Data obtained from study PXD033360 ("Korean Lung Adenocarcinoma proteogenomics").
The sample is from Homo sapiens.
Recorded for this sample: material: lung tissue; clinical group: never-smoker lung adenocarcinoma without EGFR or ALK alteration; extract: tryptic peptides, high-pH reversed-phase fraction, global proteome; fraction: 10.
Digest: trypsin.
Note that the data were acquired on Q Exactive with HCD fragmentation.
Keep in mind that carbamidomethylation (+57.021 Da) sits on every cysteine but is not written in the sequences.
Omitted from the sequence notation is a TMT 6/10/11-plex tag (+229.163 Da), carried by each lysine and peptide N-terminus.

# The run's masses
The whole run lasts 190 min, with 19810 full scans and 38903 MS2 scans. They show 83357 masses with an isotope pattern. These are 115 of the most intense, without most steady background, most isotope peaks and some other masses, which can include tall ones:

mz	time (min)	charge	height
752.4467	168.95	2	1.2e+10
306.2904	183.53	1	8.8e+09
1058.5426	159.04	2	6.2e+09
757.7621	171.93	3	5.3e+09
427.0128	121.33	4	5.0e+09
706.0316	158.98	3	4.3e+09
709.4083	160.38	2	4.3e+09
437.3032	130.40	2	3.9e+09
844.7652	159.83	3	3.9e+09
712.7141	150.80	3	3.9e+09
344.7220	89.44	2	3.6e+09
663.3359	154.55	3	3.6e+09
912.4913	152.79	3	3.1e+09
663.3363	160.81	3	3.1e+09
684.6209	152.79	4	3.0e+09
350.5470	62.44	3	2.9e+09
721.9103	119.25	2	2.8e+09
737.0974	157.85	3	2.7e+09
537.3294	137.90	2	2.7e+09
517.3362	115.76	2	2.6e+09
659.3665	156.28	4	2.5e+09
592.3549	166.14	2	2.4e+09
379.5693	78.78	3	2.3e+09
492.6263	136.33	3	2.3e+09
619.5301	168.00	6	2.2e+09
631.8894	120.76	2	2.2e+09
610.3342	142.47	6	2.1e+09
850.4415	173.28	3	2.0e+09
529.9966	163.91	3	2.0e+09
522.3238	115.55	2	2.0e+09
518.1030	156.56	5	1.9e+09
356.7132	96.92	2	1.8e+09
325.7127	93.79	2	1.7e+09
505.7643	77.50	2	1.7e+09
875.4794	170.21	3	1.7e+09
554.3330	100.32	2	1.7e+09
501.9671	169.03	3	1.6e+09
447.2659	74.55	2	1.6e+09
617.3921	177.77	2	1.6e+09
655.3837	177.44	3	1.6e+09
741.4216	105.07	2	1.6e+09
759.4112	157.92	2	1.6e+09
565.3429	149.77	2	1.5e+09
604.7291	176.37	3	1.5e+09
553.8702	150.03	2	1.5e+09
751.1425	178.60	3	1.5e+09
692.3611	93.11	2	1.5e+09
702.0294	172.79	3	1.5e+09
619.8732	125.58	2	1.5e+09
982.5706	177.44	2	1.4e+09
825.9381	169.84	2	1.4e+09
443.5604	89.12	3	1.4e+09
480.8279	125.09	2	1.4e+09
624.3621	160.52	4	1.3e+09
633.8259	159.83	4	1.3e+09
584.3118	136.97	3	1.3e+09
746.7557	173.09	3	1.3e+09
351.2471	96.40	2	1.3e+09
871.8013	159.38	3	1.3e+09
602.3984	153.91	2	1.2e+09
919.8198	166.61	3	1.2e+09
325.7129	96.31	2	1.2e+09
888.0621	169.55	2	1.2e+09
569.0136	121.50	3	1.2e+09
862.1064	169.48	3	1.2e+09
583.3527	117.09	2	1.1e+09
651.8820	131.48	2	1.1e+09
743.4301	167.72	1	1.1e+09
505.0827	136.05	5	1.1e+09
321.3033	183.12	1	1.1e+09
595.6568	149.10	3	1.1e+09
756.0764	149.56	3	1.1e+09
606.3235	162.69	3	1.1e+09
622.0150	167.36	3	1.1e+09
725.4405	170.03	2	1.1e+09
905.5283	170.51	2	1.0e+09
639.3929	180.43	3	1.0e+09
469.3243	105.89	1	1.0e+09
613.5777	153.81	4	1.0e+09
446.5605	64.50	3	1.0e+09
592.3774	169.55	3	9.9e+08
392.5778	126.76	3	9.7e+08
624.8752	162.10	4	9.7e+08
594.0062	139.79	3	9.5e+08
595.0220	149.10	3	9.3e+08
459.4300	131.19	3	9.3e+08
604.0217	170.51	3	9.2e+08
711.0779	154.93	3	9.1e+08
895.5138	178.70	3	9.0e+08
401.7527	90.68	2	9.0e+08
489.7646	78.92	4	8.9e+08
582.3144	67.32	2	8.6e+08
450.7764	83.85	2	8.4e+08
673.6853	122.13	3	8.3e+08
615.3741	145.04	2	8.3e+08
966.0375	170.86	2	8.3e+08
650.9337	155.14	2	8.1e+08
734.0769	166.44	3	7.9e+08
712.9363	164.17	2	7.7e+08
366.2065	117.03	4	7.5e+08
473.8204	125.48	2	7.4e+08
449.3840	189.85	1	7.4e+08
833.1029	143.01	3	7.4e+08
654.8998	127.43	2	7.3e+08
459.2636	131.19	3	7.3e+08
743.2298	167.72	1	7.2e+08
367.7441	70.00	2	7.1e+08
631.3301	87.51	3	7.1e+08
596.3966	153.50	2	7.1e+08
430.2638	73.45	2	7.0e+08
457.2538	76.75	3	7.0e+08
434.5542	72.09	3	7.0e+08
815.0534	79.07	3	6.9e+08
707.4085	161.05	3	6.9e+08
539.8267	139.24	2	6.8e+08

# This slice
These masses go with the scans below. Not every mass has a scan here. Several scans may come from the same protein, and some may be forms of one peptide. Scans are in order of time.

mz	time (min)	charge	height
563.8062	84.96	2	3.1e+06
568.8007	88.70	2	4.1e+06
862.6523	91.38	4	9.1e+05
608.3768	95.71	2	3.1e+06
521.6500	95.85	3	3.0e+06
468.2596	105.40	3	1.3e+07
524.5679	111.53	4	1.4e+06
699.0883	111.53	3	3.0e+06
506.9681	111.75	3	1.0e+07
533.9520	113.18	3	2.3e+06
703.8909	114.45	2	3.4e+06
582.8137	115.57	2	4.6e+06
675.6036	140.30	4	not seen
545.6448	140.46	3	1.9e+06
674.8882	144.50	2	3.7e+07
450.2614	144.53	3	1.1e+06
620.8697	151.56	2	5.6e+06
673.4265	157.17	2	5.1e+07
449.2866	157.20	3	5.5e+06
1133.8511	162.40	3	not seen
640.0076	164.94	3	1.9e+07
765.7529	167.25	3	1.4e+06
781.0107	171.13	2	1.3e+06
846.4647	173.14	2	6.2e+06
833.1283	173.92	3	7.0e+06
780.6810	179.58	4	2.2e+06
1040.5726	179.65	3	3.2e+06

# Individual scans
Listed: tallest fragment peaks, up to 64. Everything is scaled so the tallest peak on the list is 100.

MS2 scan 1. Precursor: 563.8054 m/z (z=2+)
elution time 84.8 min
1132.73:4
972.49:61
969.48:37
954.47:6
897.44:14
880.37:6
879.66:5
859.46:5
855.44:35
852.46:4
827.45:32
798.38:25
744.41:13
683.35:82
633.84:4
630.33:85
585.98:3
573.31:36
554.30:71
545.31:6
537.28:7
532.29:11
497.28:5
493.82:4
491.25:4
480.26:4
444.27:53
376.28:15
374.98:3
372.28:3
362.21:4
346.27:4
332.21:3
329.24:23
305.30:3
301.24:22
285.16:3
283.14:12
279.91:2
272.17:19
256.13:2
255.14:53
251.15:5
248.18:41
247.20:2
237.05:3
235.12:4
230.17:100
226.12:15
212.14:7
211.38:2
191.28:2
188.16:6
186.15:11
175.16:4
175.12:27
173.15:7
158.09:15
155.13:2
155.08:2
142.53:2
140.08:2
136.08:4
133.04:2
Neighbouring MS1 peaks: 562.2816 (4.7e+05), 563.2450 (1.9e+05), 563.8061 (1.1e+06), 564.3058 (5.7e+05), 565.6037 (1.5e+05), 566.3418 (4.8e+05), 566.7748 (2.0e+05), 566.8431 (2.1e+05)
Explained peaks:
mz,ion
175.12,y1
272.17,y2
497.28,y4
554.30,y5
683.35,y6
798.38,y7
329.24,b1
444.27,b2
573.31,b3
630.33,b4
855.44,b6
158.09,y1-NH3
255.14,y2-NH3
480.26,y4-NH3
537.28,y5-NH3
301.24,a1
545.31,a3
827.45,a6
155.08,internal GP
226.12,internal PQ
283.14,internal GPQ
230.17,cleaved tag
Match: VDEGPQPR
ID confidence: very high, 99%
Lower-ranked matches: nothing close

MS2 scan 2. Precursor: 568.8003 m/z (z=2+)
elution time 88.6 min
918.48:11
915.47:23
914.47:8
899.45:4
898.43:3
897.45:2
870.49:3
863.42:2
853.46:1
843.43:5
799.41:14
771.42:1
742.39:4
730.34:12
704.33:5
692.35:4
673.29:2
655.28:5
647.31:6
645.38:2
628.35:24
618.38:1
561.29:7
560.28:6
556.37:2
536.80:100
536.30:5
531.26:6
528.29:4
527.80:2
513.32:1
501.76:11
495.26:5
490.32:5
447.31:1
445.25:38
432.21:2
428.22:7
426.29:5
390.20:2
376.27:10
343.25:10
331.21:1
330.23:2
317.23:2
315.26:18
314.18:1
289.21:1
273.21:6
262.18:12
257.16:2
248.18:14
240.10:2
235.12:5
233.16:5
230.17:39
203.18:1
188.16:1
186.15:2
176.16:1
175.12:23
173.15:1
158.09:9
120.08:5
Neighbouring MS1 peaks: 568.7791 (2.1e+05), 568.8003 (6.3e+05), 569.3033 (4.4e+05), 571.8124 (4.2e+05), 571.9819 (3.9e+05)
Explained peaks:
mz,ion
175.12,y1
331.21,y3
445.25,y4
560.28,y5
647.31,y6
343.25,b1
692.35,b4
863.42,b6
158.09,y1-NH3
257.16,y2-NH3
314.18,y3-NH3
428.22,y4-NH3
730.34,y7-CH4SO
426.29,b2-CH4SO
513.32,b3-CH4SO
628.35,b4-CH4SO
742.39,b5-CH4SO
799.41,b6-CH4SO
315.26,a1
536.80,parent-CH4SO^2
230.17,cleaved tag
Match: LM(ox)SDNGVR
ID confidence: very high, 99%
Lower-ranked matches: nothing close

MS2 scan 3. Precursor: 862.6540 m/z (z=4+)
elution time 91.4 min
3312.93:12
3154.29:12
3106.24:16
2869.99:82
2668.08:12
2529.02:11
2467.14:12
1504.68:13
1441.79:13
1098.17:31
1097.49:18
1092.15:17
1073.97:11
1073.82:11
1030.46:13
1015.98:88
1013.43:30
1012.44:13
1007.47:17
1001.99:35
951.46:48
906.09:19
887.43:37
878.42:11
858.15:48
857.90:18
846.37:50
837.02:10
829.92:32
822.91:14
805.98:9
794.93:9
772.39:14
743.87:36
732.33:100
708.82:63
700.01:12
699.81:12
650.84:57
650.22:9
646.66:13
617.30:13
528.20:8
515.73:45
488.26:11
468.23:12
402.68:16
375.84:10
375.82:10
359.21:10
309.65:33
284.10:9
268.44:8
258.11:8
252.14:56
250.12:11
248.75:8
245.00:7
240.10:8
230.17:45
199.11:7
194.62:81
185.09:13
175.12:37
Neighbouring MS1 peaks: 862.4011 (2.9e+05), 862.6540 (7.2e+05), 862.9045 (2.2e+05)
Explained peaks:
mz,ion
175.12,y1
194.62,y3^2
252.14,y4^2
309.65,y5^2
402.68,y7^2
1030.46,y9
515.73,y9^2
708.82,y13^2
359.21,b1
488.26,b2
617.30,b3
732.33,b4
846.37,b5
650.84,b7^2
743.87,b9^2
772.39,b10^2
822.91,b11^2
887.43,b12^2
951.46,b13^2
1015.98,b14^2
1012.44,y9-H2O
1013.43,y9-NH3
699.81,y13-H2O^2
1007.47,b14-NH3^2
857.90,parent-H2O^4
858.15,parent-NH3^4
185.09,internal PS
199.11,internal TP
240.10,internal EQ-H2O
258.11,internal EQ
528.20,internal PEADD
230.17,cleaved tag
Match: EEEDNPKGEGTEQEPSTTPEADDDGRR picked at isotope +1
ID confidence: very high, 99%
Lower-ranked matches: nothing close

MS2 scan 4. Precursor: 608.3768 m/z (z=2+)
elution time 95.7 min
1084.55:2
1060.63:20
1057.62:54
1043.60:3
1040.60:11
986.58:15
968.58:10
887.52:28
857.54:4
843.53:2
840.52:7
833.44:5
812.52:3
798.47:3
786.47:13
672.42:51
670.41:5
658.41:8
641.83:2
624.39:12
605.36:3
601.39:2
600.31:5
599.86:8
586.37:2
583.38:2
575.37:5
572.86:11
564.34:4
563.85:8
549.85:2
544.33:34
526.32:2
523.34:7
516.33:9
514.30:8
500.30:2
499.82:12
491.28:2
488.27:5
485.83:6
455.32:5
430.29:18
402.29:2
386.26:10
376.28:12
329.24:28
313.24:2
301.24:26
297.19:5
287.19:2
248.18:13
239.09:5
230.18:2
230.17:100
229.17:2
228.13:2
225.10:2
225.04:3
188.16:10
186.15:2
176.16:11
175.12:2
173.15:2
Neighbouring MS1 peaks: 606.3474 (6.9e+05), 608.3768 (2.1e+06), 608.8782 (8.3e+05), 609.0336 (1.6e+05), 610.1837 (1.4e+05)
Explained peaks:
mz,ion
575.37,y3
672.42,y4
786.47,y5
887.52,y6
329.24,b1
430.29,b2
544.33,b3
499.82,b5^2
563.85,b6^2
526.32,b3-H2O
301.24,a1
402.29,a2
516.33,a3
599.86,parent-NH3^2
583.38,internal PKQ
670.41,internal TNPK
230.17,cleaved tag
Match: VTNPKQA
ID confidence: very high, 98%
Lower-ranked matches: nothing close

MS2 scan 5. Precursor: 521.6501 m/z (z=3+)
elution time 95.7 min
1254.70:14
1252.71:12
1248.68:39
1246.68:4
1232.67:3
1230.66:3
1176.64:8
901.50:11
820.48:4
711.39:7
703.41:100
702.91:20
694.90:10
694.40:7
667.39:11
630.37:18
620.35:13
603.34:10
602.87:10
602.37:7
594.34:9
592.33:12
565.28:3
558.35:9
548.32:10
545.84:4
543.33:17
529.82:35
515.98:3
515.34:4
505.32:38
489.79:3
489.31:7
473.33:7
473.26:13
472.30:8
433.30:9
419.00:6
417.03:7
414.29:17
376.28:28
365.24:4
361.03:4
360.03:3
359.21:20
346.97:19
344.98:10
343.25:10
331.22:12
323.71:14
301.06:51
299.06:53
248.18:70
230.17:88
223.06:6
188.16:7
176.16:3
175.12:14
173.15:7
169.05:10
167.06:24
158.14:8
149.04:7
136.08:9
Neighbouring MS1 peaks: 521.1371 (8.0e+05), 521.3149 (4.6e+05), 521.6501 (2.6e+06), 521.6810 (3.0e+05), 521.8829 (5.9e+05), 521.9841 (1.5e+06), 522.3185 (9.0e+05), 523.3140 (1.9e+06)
Explained peaks:
mz,ion
376.28,y1
505.32,y2
620.35,y3
489.31,y4^2
545.84,y5^2
602.87,y6^2
359.21,b1
473.26,b2
472.30,b4^2
529.82,b5^2
594.34,b6^2
331.22,a1
558.35,a3
515.98,parent-NH3^3
230.17,cleaved tag
Match: ENIKDEK
ID confidence: very high, 99%
Lower-ranked matches: nothing close

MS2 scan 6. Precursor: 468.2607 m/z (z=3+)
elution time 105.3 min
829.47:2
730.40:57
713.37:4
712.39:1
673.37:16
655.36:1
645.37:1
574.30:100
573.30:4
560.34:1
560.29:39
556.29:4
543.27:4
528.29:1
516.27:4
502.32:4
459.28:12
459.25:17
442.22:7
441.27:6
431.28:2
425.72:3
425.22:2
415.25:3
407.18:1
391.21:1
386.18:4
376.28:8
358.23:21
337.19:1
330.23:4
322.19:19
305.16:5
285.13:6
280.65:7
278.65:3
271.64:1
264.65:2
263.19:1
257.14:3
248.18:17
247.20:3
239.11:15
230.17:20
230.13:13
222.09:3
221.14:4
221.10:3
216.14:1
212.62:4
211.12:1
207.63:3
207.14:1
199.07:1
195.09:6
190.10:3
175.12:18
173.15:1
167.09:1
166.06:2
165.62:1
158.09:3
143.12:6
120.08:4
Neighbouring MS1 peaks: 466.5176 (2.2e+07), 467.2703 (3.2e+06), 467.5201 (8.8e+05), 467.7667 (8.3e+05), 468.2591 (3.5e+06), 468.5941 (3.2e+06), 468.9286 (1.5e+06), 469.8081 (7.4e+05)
Explained peaks:
mz,ion
175.12,y1
322.19,y2
459.25,y3
230.13,y3^2
560.29,y4
280.65,y4^2
337.19,y5^2
829.47,y7
358.23,b1
459.28,b2
574.30,b3
673.37,b4
730.40,b5
158.09,y1-NH3
305.16,y2-NH3
442.22,y3-NH3
543.27,y4-NH3
271.64,y4-H2O^2
441.27,b2-H2O
556.29,b3-H2O
655.36,b4-H2O
712.39,b5-H2O
713.37,b5-NH3
330.23,a1
431.28,a2
645.37,a4
211.12,internal TH-CO
221.10,internal TH-H2O
239.11,internal TH
257.14,internal HF-CO
285.13,internal HF
386.18,internal THF
120.08,immonium F
230.17,cleaved tag
Match: QTDVGITHFR
ID confidence: very high, 99%
Lower-ranked matches: nothing close

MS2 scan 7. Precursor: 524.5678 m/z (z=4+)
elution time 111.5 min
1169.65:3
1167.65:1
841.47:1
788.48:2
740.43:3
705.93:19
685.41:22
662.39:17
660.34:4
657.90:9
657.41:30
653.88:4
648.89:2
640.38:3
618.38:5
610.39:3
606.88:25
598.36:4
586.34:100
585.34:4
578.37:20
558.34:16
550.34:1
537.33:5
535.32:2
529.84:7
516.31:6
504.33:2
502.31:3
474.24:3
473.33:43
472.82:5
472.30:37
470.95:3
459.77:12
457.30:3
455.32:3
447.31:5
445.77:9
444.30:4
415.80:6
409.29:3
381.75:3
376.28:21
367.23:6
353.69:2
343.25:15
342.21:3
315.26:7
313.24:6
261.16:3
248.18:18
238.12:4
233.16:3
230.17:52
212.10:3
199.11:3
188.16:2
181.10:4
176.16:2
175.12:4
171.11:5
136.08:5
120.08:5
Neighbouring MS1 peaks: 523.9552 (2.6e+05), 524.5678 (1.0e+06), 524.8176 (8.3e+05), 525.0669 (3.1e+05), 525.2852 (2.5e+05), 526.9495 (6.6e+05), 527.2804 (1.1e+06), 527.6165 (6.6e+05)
Explained peaks:
mz,ion
376.28,y1
473.33,y2
415.80,y3^2
472.82,y4^2
529.84,y5^2
578.37,y6^2
606.88,y7^2
705.93,y9^2
470.95,y9^3
343.25,b1
472.30,b2
586.34,b3
685.41,b4
455.32,y2-H2O
598.36,y7-NH3^2
648.89,y8-NH3^2
315.26,a1
444.30,a2
558.34,a3
171.11,internal PT-CO
181.10,internal PT-H2O
199.11,internal PT
212.10,internal PN
230.17,cleaved tag
Match: IENVPTGPNNKPK
ID confidence: very high, 99%
Lower-ranked matches: nothing close

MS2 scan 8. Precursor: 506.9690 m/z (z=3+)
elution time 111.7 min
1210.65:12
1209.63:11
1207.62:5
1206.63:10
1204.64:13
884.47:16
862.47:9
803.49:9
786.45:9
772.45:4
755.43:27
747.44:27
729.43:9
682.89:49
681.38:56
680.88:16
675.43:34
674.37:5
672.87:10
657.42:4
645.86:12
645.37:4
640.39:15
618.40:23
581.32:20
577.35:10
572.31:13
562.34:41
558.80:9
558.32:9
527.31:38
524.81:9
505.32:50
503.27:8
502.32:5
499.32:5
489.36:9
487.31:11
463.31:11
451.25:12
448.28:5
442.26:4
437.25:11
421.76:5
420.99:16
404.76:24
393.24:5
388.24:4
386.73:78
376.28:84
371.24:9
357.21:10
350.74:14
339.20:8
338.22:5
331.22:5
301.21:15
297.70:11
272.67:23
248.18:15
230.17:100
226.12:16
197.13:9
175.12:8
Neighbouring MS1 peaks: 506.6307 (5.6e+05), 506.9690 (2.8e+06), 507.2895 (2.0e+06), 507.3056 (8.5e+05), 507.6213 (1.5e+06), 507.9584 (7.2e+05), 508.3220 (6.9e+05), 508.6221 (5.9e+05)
Explained peaks:
mz,ion
376.28,y1
505.32,y2
618.40,y3
747.44,y4
862.47,y5
331.22,b1
388.24,b2
272.67,b3^2
657.42,b4
772.45,b5
386.73,b5^2
451.25,b6^2
572.31,b8^2
487.31,y2-H2O
729.43,y4-H2O
640.39,b4-NH3
755.43,b5-NH3
884.47,b6-NH3
230.17,cleaved tag
Match: TGRLDELEK
ID confidence: very high, 99%
Lower-ranked matches: nothing close

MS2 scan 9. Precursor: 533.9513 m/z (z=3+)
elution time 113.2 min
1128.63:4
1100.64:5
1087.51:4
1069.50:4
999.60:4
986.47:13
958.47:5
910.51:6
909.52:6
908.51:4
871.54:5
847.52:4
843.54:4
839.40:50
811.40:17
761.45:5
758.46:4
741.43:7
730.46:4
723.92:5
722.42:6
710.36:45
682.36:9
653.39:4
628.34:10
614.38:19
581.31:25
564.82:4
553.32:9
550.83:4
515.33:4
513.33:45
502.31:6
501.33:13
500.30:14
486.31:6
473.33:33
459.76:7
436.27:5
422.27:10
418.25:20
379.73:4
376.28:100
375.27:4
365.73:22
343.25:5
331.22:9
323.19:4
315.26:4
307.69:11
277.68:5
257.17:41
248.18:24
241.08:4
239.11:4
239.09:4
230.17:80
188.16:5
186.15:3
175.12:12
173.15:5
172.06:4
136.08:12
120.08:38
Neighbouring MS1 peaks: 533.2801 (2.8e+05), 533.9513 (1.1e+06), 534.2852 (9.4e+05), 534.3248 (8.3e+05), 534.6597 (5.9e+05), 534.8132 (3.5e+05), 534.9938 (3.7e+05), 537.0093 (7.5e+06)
Explained peaks:
mz,ion
376.28,y1
513.33,y2
257.17,y2^2
614.38,y3
307.69,y3^2
761.45,y4
331.22,b1
418.25,b2
581.31,b3
710.36,b4
839.40,b5
986.47,b6
1087.51,b7
1069.50,b7-H2O
553.32,a3
682.36,a4
811.40,a5
958.47,a6
239.11,internal TH
120.08,immonium F
136.08,immonium Y
230.17,cleaved tag
Match: TSYEEFTHK
ID confidence: very high, 99%
Lower-ranked matches: nothing close

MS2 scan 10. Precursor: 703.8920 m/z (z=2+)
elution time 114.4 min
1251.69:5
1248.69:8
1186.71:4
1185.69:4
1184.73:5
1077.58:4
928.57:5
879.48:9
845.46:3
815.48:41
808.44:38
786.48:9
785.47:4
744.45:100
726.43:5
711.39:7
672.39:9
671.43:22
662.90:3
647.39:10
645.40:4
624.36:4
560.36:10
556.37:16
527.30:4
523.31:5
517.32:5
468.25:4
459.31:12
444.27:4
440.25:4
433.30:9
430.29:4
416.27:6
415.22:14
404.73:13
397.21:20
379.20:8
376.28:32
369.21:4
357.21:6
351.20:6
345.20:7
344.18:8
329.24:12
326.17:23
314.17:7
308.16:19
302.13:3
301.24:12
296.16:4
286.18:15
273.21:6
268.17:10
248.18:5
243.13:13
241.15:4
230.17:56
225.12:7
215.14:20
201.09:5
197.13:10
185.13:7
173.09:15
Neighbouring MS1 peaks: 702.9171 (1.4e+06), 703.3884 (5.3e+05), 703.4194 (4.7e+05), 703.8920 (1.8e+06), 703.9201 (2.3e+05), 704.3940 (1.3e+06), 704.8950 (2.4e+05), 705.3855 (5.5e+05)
Explained peaks: none
Match: unknown

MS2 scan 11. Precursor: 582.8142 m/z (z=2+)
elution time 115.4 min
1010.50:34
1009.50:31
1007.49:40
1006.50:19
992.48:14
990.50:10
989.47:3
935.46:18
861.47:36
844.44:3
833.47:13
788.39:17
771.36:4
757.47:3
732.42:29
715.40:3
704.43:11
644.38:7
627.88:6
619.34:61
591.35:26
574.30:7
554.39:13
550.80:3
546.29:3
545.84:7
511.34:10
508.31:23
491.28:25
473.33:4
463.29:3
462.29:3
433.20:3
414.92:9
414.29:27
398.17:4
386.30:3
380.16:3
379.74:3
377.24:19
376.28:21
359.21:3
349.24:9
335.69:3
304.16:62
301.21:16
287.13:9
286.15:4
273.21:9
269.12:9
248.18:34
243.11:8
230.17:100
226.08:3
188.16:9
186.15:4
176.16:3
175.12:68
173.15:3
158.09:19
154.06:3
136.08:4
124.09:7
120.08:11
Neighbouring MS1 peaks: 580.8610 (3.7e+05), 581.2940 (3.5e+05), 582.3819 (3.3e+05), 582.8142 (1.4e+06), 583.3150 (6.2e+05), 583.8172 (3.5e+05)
Explained peaks:
mz,ion
175.12,y1
304.16,y2
433.20,y3
546.29,y4
788.39,y6
377.24,b1
491.28,b2
619.34,b3
732.42,b4
861.47,b5
990.50,b6
158.09,y1-NH3
286.15,y2-H2O
287.13,y2-NH3
771.36,y6-NH3
715.40,b4-NH3
844.44,b5-NH3
349.24,a1
463.29,a2
591.35,a3
704.43,a4
833.47,a5
574.30,parent-NH3^2
243.11,internal NQ
120.08,immonium F
230.17,cleaved tag
Match: FNQLEER
ID confidence: very high, 99%
Lower-ranked matches: nothing close

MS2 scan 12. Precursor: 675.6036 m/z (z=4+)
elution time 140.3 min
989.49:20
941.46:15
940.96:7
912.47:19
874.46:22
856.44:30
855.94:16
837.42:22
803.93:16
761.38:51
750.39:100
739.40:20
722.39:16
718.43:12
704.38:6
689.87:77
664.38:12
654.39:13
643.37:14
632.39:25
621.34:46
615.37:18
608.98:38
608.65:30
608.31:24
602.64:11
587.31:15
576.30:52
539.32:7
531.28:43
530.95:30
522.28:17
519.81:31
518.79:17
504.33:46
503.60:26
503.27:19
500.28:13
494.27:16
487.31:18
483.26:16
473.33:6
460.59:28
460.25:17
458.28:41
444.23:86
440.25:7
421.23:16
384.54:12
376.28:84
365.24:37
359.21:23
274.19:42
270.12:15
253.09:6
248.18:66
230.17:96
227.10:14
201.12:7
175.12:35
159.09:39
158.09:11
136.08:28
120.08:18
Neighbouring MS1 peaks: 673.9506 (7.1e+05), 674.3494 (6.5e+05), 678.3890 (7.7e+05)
Explained peaks:
mz,ion
376.28,y1
504.33,y2
632.39,y3
458.28,b2
518.79,b7^2
576.30,b8^2
384.54,b8^3
689.87,b10^2
460.25,b10^3
739.40,b11^2
940.96,b14^2
487.31,y2-NH3
615.37,y3-NH3
159.09,immonium W
230.17,cleaved tag
460.59,b10^3 13C
941.46,b14^2 13C
Match: LDRDGLHDLNVQCDWQQK picked at isotope +1
ID confidence: very high, 98%
Lower-ranked matches: nothing close

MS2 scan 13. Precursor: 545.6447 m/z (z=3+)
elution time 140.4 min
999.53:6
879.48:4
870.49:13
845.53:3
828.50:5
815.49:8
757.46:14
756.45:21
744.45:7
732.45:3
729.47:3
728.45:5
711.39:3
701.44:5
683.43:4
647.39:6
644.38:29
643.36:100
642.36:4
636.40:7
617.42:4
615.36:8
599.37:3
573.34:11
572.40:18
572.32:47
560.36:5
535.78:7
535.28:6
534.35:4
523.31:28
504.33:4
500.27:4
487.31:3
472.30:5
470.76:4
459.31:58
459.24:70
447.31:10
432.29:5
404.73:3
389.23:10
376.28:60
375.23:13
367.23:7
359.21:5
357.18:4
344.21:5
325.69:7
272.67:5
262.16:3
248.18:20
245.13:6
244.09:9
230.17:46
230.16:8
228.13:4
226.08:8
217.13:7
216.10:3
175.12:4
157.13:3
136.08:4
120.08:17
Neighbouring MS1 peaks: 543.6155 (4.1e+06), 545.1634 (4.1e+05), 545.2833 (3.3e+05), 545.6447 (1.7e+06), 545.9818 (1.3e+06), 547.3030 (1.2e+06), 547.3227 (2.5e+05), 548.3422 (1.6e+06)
Explained peaks:
mz,ion
376.28,y1
523.31,y2
262.16,y2^2
636.40,y3
879.48,y5
344.21,b1
459.24,b2
572.32,b3
643.36,b4
756.45,b5
870.49,b6
999.53,b7
459.31,y2-CH4SO
230.16,y2-CH4SO^2
572.40,y3-CH4SO
701.44,y4-CH4SO
815.49,y5-CH4SO
615.36,a4
728.45,a5
216.10,internal NE-CO
226.08,internal NE-H2O
228.13,internal IN
244.09,internal NE
357.18,internal INE
230.17,cleaved tag
Match: NDIAINELM(ox)K
ID confidence: very high, 99%
Lower-ranked matches: nothing close

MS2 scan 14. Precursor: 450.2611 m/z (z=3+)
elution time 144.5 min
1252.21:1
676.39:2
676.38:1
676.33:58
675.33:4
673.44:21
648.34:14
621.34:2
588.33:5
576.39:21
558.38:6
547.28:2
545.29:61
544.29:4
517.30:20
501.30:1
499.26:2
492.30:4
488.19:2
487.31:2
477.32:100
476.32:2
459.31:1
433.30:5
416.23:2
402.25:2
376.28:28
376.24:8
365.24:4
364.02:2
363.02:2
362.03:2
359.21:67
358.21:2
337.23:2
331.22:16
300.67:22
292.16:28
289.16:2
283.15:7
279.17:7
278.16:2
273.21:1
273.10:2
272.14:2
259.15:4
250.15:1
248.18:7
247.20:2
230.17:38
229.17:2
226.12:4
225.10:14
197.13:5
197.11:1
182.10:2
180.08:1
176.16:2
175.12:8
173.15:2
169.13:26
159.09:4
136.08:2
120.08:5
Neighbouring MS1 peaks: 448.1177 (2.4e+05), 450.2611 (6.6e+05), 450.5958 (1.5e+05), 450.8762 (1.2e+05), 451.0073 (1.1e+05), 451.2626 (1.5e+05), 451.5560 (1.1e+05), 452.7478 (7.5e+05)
Explained peaks:
mz,ion
376.28,y1
477.32,y2
576.39,y3
673.44,y4
337.23,y4^2
359.21,b1
545.29,b2
676.33,b3
459.31,y2-H2O
558.38,y3-H2O
331.22,a1
517.30,a2
648.34,a3
169.13,internal PV-CO
197.13,internal PV
159.09,immonium W
230.17,cleaved tag
Match: EWMPVTK
ID confidence: very high, 99%
Lower-ranked matches: nothing close

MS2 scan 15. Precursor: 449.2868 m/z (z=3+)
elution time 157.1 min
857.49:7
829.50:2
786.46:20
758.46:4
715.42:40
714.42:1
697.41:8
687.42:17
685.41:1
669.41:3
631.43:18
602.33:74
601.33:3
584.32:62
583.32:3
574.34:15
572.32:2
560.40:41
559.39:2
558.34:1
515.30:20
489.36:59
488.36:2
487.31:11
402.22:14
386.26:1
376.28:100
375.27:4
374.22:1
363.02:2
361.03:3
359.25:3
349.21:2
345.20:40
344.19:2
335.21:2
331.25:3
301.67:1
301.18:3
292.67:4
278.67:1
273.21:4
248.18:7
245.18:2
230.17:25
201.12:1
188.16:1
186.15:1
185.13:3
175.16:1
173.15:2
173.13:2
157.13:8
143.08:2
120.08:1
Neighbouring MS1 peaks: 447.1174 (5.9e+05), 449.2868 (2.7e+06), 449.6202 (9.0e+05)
Explained peaks:
mz,ion
376.28,y1
489.36,y2
245.18,y2^2
560.40,y3
631.43,y4
345.20,b1
402.22,b2
515.30,b3
602.33,b4
715.42,b5
786.46,b6
857.49,b7
359.25,y1-NH3
584.32,b4-H2O
697.41,b5-H2O
374.22,a2
487.31,a3
574.34,a4
687.42,a5
758.46,a6
829.50,a7
143.08,internal AA
157.13,internal LA-CO
173.13,internal LS-CO
185.13,internal LA
201.12,internal LS
230.17,cleaved tag
Match: N(deam)GLSLAALK
ID confidence: very high, 99%
Lower-ranked matches: nothing close

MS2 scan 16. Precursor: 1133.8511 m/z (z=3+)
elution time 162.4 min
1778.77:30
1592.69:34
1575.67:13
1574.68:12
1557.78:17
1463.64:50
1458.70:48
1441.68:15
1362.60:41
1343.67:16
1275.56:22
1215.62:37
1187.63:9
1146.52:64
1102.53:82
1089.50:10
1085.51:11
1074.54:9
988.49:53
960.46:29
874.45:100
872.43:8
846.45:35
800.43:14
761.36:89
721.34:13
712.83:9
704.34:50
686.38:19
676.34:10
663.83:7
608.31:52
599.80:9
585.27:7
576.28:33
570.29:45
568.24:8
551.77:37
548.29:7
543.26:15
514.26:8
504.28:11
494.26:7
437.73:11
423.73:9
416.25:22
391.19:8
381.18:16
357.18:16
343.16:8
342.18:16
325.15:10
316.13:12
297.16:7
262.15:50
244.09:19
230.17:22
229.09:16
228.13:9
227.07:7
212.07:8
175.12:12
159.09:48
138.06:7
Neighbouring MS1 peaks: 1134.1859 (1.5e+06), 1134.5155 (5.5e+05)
Explained peaks:
mz,ion
175.12,y1
262.15,y2
391.19,y3
504.28,y4
416.25,b1
576.28,b2
704.34,b3
761.36,b4
874.45,b5
988.49,b6
1102.53,b7
1215.62,b8
1343.67,b9
1458.70,b10
1557.78,b11
686.38,y6-CH4SO
800.43,y7-CH4SO
960.46,y8-CH4SO
1089.50,y9-CH4SO
1146.52,y10-CH4SO
1275.56,y11-CH4SO
1362.60,y12-CH4SO
1463.64,y13-CH4SO
1592.69,y14-CH4SO
1778.77,y15-CH4SO
1085.51,b7-NH3
1441.68,b10-NH3
548.29,a2
676.34,a3
846.45,a5
1074.54,a7
1187.63,a8
228.13,internal IN
229.09,internal NN
244.09,internal QD
316.13,internal WE
342.18,internal INN
343.16,internal QDV
357.18,internal LQD
159.09,immonium W
230.17,cleaved tag
Match: WCQGINNLQDVWETSEGECNVM(ox)LESR
ID confidence: very high, 99%
Lower-ranked matches: nothing close

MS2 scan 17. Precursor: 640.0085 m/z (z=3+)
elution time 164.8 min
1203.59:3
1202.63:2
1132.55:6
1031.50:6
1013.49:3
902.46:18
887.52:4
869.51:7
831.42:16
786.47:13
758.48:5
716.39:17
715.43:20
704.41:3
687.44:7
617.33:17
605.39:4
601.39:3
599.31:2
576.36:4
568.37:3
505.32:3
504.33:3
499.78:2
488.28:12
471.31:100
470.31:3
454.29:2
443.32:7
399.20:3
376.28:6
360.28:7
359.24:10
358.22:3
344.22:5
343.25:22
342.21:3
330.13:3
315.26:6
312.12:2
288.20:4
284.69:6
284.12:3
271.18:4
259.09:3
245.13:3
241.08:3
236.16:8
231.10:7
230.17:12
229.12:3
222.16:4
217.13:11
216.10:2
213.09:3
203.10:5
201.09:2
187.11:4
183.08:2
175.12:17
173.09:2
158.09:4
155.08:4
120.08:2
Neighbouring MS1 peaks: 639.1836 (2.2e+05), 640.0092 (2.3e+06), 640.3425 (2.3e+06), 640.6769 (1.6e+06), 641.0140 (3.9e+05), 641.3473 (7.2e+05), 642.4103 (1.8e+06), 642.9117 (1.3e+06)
Explained peaks:
mz,ion
175.12,y1
288.20,y2
359.24,y3
488.28,y4
617.33,y5
716.39,y6
831.42,y7
902.46,y8
1031.50,y9
1132.55,y10
1203.59,y11
343.25,b1
471.31,b2
568.37,b3
715.43,b4
786.47,b5
887.52,b6
1202.63,b9
158.09,y1-NH3
271.18,y2-NH3
342.21,y3-NH3
599.31,y5-H2O
1013.49,y9-H2O
454.29,b2-NH3
869.51,b6-H2O
315.26,a1
443.32,a2
687.44,a4
758.48,a5
155.08,internal AT-H2O
173.09,internal AT
183.08,internal EA-H2O
201.09,internal EA
203.10,internal TE-CO
213.09,internal TE-H2O
217.13,internal PF-CO
229.12,internal VE
231.10,internal TE
241.08,internal EE-H2O
245.13,internal PF
259.09,internal EE
312.12,internal EEA-H2O
330.13,internal EEA
120.08,immonium F
230.17,cleaved tag
Match: LQPFATEADVEEALR
ID confidence: very high, 99%
Lower-ranked matches: nothing close

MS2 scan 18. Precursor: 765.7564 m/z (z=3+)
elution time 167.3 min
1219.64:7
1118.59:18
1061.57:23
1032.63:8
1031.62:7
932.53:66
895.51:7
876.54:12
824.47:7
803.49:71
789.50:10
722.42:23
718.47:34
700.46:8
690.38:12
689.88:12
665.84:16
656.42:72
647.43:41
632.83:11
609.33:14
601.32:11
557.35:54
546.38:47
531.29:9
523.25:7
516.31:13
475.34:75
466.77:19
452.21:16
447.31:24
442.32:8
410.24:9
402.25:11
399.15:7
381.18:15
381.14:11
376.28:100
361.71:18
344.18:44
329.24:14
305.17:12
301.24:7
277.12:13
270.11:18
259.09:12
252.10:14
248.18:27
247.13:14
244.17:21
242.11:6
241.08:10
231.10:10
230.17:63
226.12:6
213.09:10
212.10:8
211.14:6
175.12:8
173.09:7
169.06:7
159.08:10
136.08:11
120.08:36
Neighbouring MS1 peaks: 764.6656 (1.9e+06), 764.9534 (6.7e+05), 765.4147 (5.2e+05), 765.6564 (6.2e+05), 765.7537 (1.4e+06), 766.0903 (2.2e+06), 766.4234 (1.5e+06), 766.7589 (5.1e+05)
Explained peaks:
mz,ion
376.28,y1
475.34,y2
546.38,y3
647.43,y4
718.47,y5
789.50,y6
876.54,y7
329.24,b1
442.32,b2
557.35,b3
656.42,b4
803.49,b5
932.53,b6
1061.57,b7
1118.59,b8
1219.64,b9
700.46,y5-H2O
609.33,y11-NH3^2
301.24,a1
159.08,internal GT
173.09,internal AT
213.09,internal TE-H2O
231.10,internal TE
241.08,internal EE-H2O
259.09,internal EE
277.12,internal FE
120.08,immonium F
230.17,cleaved tag
Match: VLDVFEEGTEASAATAVK
ID confidence: very high, 99%
Lower-ranked matches: nothing close

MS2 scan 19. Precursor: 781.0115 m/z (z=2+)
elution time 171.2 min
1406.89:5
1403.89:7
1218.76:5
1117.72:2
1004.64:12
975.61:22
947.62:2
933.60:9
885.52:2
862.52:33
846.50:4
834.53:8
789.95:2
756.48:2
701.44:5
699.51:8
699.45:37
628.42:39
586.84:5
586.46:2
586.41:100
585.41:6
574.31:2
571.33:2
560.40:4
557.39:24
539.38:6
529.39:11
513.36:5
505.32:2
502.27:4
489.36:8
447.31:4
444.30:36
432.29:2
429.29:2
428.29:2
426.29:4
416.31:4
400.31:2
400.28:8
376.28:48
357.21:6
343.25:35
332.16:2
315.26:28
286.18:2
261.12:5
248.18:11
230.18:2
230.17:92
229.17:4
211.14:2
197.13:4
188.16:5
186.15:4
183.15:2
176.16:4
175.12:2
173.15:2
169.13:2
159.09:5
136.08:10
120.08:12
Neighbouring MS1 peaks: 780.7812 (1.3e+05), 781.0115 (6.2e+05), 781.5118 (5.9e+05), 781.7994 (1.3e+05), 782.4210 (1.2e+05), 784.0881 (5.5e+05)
Explained peaks:
mz,ion
376.28,y1
489.36,y2
586.41,y3
933.60,y6
1004.64,y7
1117.72,y8
1218.76,y9
343.25,b1
444.30,b2
557.39,b3
628.42,b4
862.52,b6
975.61,b7
426.29,b2-H2O
539.38,b3-H2O
315.26,a1
416.31,a2
529.39,a3
834.53,a6
947.62,a7
183.15,internal LP-CO
211.14,internal LP
286.18,internal TIA
357.21,internal TIAA
136.08,immonium Y
230.17,cleaved tag
Match: ITIAAYLPLK
ID confidence: very high, 99%
Lower-ranked matches: nothing close

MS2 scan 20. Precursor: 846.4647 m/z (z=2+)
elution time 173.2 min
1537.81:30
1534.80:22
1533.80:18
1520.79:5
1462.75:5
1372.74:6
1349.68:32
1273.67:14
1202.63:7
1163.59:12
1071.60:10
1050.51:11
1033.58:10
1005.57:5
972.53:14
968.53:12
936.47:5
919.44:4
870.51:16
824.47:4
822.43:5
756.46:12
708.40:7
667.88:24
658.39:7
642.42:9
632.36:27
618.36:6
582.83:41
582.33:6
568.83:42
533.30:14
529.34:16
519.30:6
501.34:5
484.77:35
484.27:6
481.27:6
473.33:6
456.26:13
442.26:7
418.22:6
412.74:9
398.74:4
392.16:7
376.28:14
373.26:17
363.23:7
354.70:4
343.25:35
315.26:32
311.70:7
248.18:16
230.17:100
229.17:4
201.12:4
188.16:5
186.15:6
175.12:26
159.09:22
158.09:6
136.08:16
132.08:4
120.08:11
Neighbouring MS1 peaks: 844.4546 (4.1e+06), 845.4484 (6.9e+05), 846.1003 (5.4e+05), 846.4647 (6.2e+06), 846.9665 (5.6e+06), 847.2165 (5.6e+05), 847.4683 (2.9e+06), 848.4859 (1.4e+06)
Explained peaks:
mz,ion
175.12,y1
418.22,y3
822.43,y6
936.47,y7
1050.51,y8
1163.59,y9
1349.68,y10
343.25,b1
529.34,b2
642.42,b3
756.46,b4
870.51,b5
1033.58,b6
158.09,y1-NH3
919.44,y7-NH3
315.26,a1
501.34,a2
1005.57,a6
392.16,internal NNY
136.08,immonium Y
159.09,immonium W
230.17,cleaved tag
Match: IWLNNYLQGWR
ID confidence: very high, 99%
Lower-ranked matches: nothing close

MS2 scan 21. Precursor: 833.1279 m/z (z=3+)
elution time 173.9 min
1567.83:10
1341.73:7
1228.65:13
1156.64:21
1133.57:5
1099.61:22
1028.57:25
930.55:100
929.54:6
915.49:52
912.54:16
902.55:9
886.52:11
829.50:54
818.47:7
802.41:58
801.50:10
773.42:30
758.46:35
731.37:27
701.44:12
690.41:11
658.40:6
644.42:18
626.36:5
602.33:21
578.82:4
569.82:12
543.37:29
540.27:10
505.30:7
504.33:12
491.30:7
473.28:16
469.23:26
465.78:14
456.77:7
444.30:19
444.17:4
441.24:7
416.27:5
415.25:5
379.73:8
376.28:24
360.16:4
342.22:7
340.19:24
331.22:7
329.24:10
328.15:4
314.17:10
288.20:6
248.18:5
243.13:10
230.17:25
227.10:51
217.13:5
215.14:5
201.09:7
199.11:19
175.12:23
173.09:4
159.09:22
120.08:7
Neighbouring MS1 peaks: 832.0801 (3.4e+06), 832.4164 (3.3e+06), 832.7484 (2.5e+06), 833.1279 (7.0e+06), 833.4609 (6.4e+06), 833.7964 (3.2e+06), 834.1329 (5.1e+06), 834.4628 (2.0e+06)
Explained peaks:
mz,ion
175.12,y1
288.20,y2
473.28,y4
602.33,y5
731.37,y6
802.41,y7
915.49,y8
1028.57,y9
1099.61,y10
1228.65,y11
1341.73,y12
1567.83,y14
331.22,b1
444.30,b2
543.37,b3
644.42,b4
701.44,b5
758.46,b6
829.50,b7
930.55,b8
1156.64,b10
912.54,b8-H2O
801.50,a7
902.55,a8
173.09,internal AT
199.11,internal TP
201.09,internal EA
215.14,internal EL-CO
227.10,internal PE
243.13,internal EL
314.17,internal LEA
328.15,internal TPE
340.19,internal PEL
441.24,internal TPEL
444.17,internal AEEN
469.23,internal PELE
540.27,internal PELEA
230.17,cleaved tag
Match: TLVTGGATPELEALIAEENALR
ID confidence: very high, 99%
Lower-ranked matches: nothing close

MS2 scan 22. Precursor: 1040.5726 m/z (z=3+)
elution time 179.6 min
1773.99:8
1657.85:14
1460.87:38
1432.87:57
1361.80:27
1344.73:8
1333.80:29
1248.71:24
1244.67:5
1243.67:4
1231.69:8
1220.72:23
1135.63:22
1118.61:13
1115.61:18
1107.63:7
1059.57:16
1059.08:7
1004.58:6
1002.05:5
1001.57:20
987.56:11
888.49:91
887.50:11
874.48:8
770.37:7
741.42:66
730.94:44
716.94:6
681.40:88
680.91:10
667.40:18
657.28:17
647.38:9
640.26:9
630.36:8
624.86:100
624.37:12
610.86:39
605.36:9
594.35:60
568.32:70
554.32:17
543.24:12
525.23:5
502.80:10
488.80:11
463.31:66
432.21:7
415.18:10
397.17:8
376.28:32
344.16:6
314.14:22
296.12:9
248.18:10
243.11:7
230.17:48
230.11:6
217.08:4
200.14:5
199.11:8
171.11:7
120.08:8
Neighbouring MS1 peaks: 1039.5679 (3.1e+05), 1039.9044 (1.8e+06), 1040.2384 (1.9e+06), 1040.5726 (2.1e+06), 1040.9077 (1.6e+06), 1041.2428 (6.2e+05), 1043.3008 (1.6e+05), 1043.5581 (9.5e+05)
Explained peaks:
mz,ion
376.28,y1
463.31,y2
594.35,y3
741.42,y4
888.49,y5
1001.57,y6
1115.61,y7
1243.67,y8
1657.85,y12
647.38,b3
1004.58,b6
502.80,b6^2
1135.63,b7
568.32,b7^2
1248.71,b8
624.86,b8^2
1361.80,b9
681.40,b9^2
1460.87,b10
730.94,b10^2
1773.99,b13
887.50,b13^2
1002.05,b15^2
1059.08,b16^2
630.36,b3-NH3
874.48,b5-NH3
987.56,b6-NH3
1118.61,b7-NH3
1231.69,b8-NH3
1107.63,a7
1220.72,a8
1333.80,a9
1432.87,a10
171.11,internal PT-CO
199.11,internal PT
217.08,internal TD
230.11,internal TQ
243.11,internal QN
296.12,internal PTD-H2O
314.14,internal PTD
344.16,internal TQN
415.18,internal PTDT
543.24,internal PTDTQ
657.28,internal PTDTQN
120.08,immonium F
230.17,cleaved tag
1059.57,b16^2 13C
1244.67,y8 13C
Match: FNRPFLMIIVPTDTQNIFFMSK picked at isotope +2
ID confidence: very high, 99%
Lower-ranked matches: nothing close

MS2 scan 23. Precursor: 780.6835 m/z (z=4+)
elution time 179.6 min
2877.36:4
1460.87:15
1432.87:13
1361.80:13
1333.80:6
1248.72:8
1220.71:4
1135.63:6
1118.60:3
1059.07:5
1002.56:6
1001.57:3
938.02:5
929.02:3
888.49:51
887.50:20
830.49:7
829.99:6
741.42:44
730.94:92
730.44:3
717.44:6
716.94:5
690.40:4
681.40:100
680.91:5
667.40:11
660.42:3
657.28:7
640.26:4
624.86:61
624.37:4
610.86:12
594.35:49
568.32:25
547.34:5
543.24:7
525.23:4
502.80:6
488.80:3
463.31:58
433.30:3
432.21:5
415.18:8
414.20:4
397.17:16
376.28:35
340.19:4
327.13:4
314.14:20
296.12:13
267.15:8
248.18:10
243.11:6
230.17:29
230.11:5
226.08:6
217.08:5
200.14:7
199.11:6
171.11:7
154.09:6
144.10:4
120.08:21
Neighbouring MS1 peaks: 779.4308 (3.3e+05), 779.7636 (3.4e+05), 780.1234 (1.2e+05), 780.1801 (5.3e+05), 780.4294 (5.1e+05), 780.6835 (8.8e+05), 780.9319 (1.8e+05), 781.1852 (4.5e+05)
Explained peaks:
mz,ion
376.28,y1
463.31,y2
594.35,y3
741.42,y4
888.49,y5
1001.57,y6
502.80,b6^2
1135.63,b7
568.32,b7^2
1248.72,b8
624.86,b8^2
1361.80,b9
681.40,b9^2
1460.87,b10
730.94,b10^2
829.99,b12^2
887.50,b13^2
938.02,b14^2
1059.07,b16^2
1118.60,b7-NH3
929.02,b14-H2O^2
1220.71,a8
1333.80,a9
1432.87,a10
171.11,internal PT-CO
199.11,internal PT
217.08,internal TD
230.11,internal TQ
243.11,internal QN
296.12,internal PTD-H2O
314.14,internal PTD
415.18,internal PTDT
543.24,internal PTDTQ
657.28,internal PTDTQN
120.08,immonium F
230.17,cleaved tag
830.49,b12^2 13C
Match: FNRPFLMIIVPTDTQNIFFMSK picked at isotope +2
ID confidence: very high, 99%
Lower-ranked matches: nothing close

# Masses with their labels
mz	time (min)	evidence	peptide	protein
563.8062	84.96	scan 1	VDEGPQPR	OGFR
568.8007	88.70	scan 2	LM(ox)SDNGVR	SUCLG2
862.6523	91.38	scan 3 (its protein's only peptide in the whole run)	EEEDNPKGEGTEQEPSTTPEADDDGRR picked at isotope +1	CPSF1 (rests on one peptide)
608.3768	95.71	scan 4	VTNPKQA	SERPINA3
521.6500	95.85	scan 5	ENIKDEK	SEC62
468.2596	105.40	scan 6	QTDVGITHFR	PRPF8
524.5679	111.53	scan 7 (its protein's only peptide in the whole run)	IENVPTGPNNKPK	PPIH (rests on one peptide)
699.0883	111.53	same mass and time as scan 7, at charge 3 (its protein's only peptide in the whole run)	IENVPTGPNNKPK	PPIH (rests on one peptide)
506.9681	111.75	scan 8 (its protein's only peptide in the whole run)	TGRLDELEK	SMAD2 (rests on one peptide)
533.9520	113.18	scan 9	TSYEEFTHK	PRPF8
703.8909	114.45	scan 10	unlabelled	-
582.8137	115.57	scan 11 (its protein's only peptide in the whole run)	FNQLEER	COLEC12 (rests on one peptide)
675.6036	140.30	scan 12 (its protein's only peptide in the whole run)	LDRDGLHDLNVQCDWQQK picked at isotope +1	HERC2 (rests on one peptide)
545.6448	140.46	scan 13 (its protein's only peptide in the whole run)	NDIAINELM(ox)K	PSMD7 (rests on one peptide)
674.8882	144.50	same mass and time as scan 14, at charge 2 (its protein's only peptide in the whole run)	EWMPVTK	RPS2 (rests on one peptide)
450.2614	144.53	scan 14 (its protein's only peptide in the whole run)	EWMPVTK	RPS2 (rests on one peptide)
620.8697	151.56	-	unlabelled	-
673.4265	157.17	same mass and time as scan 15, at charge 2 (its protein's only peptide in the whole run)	N(deam)GLSLAALK	H1-5 (rests on one peptide)
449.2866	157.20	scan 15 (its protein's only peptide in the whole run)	N(deam)GLSLAALK	H1-5 (rests on one peptide)
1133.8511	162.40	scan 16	WCQGINNLQDVWETSEGECNVM(ox)LESR	PRPF8
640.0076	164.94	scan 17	LQPFATEADVEEALR	MCM5
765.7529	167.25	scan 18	VLDVFEEGTEASAATAVK	SERPINA3
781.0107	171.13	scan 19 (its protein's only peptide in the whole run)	ITIAAYLPLK	NUP210 (rests on one peptide)
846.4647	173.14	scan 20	IWLNNYLQGWR	ABCF1
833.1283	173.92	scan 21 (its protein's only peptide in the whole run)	TLVTGGATPELEALIAEENALR	KCNMA1 (rests on one peptide)
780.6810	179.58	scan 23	FNRPFLMIIVPTDTQNIFFMSK picked at isotope +2	SERPINA3
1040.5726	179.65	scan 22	FNRPFLMIIVPTDTQNIFFMSK picked at isotope +2	SERPINA3

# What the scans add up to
- Scans 4, 18, 22 and 23: 3 peptides of Alpha-1-antichymotrypsin (SERPINA3, P01011). These scans cover residues 362-379 and 395-423 of its 423 residues.
- Scans 6, 9 and 16: 3 peptides of Pre-mRNA-processing-splicing factor 8 (PRPF8, Q6P2Q9). These scans cover residues 955-980, 1202-1210 and 1345-1354 of its 2335 residues.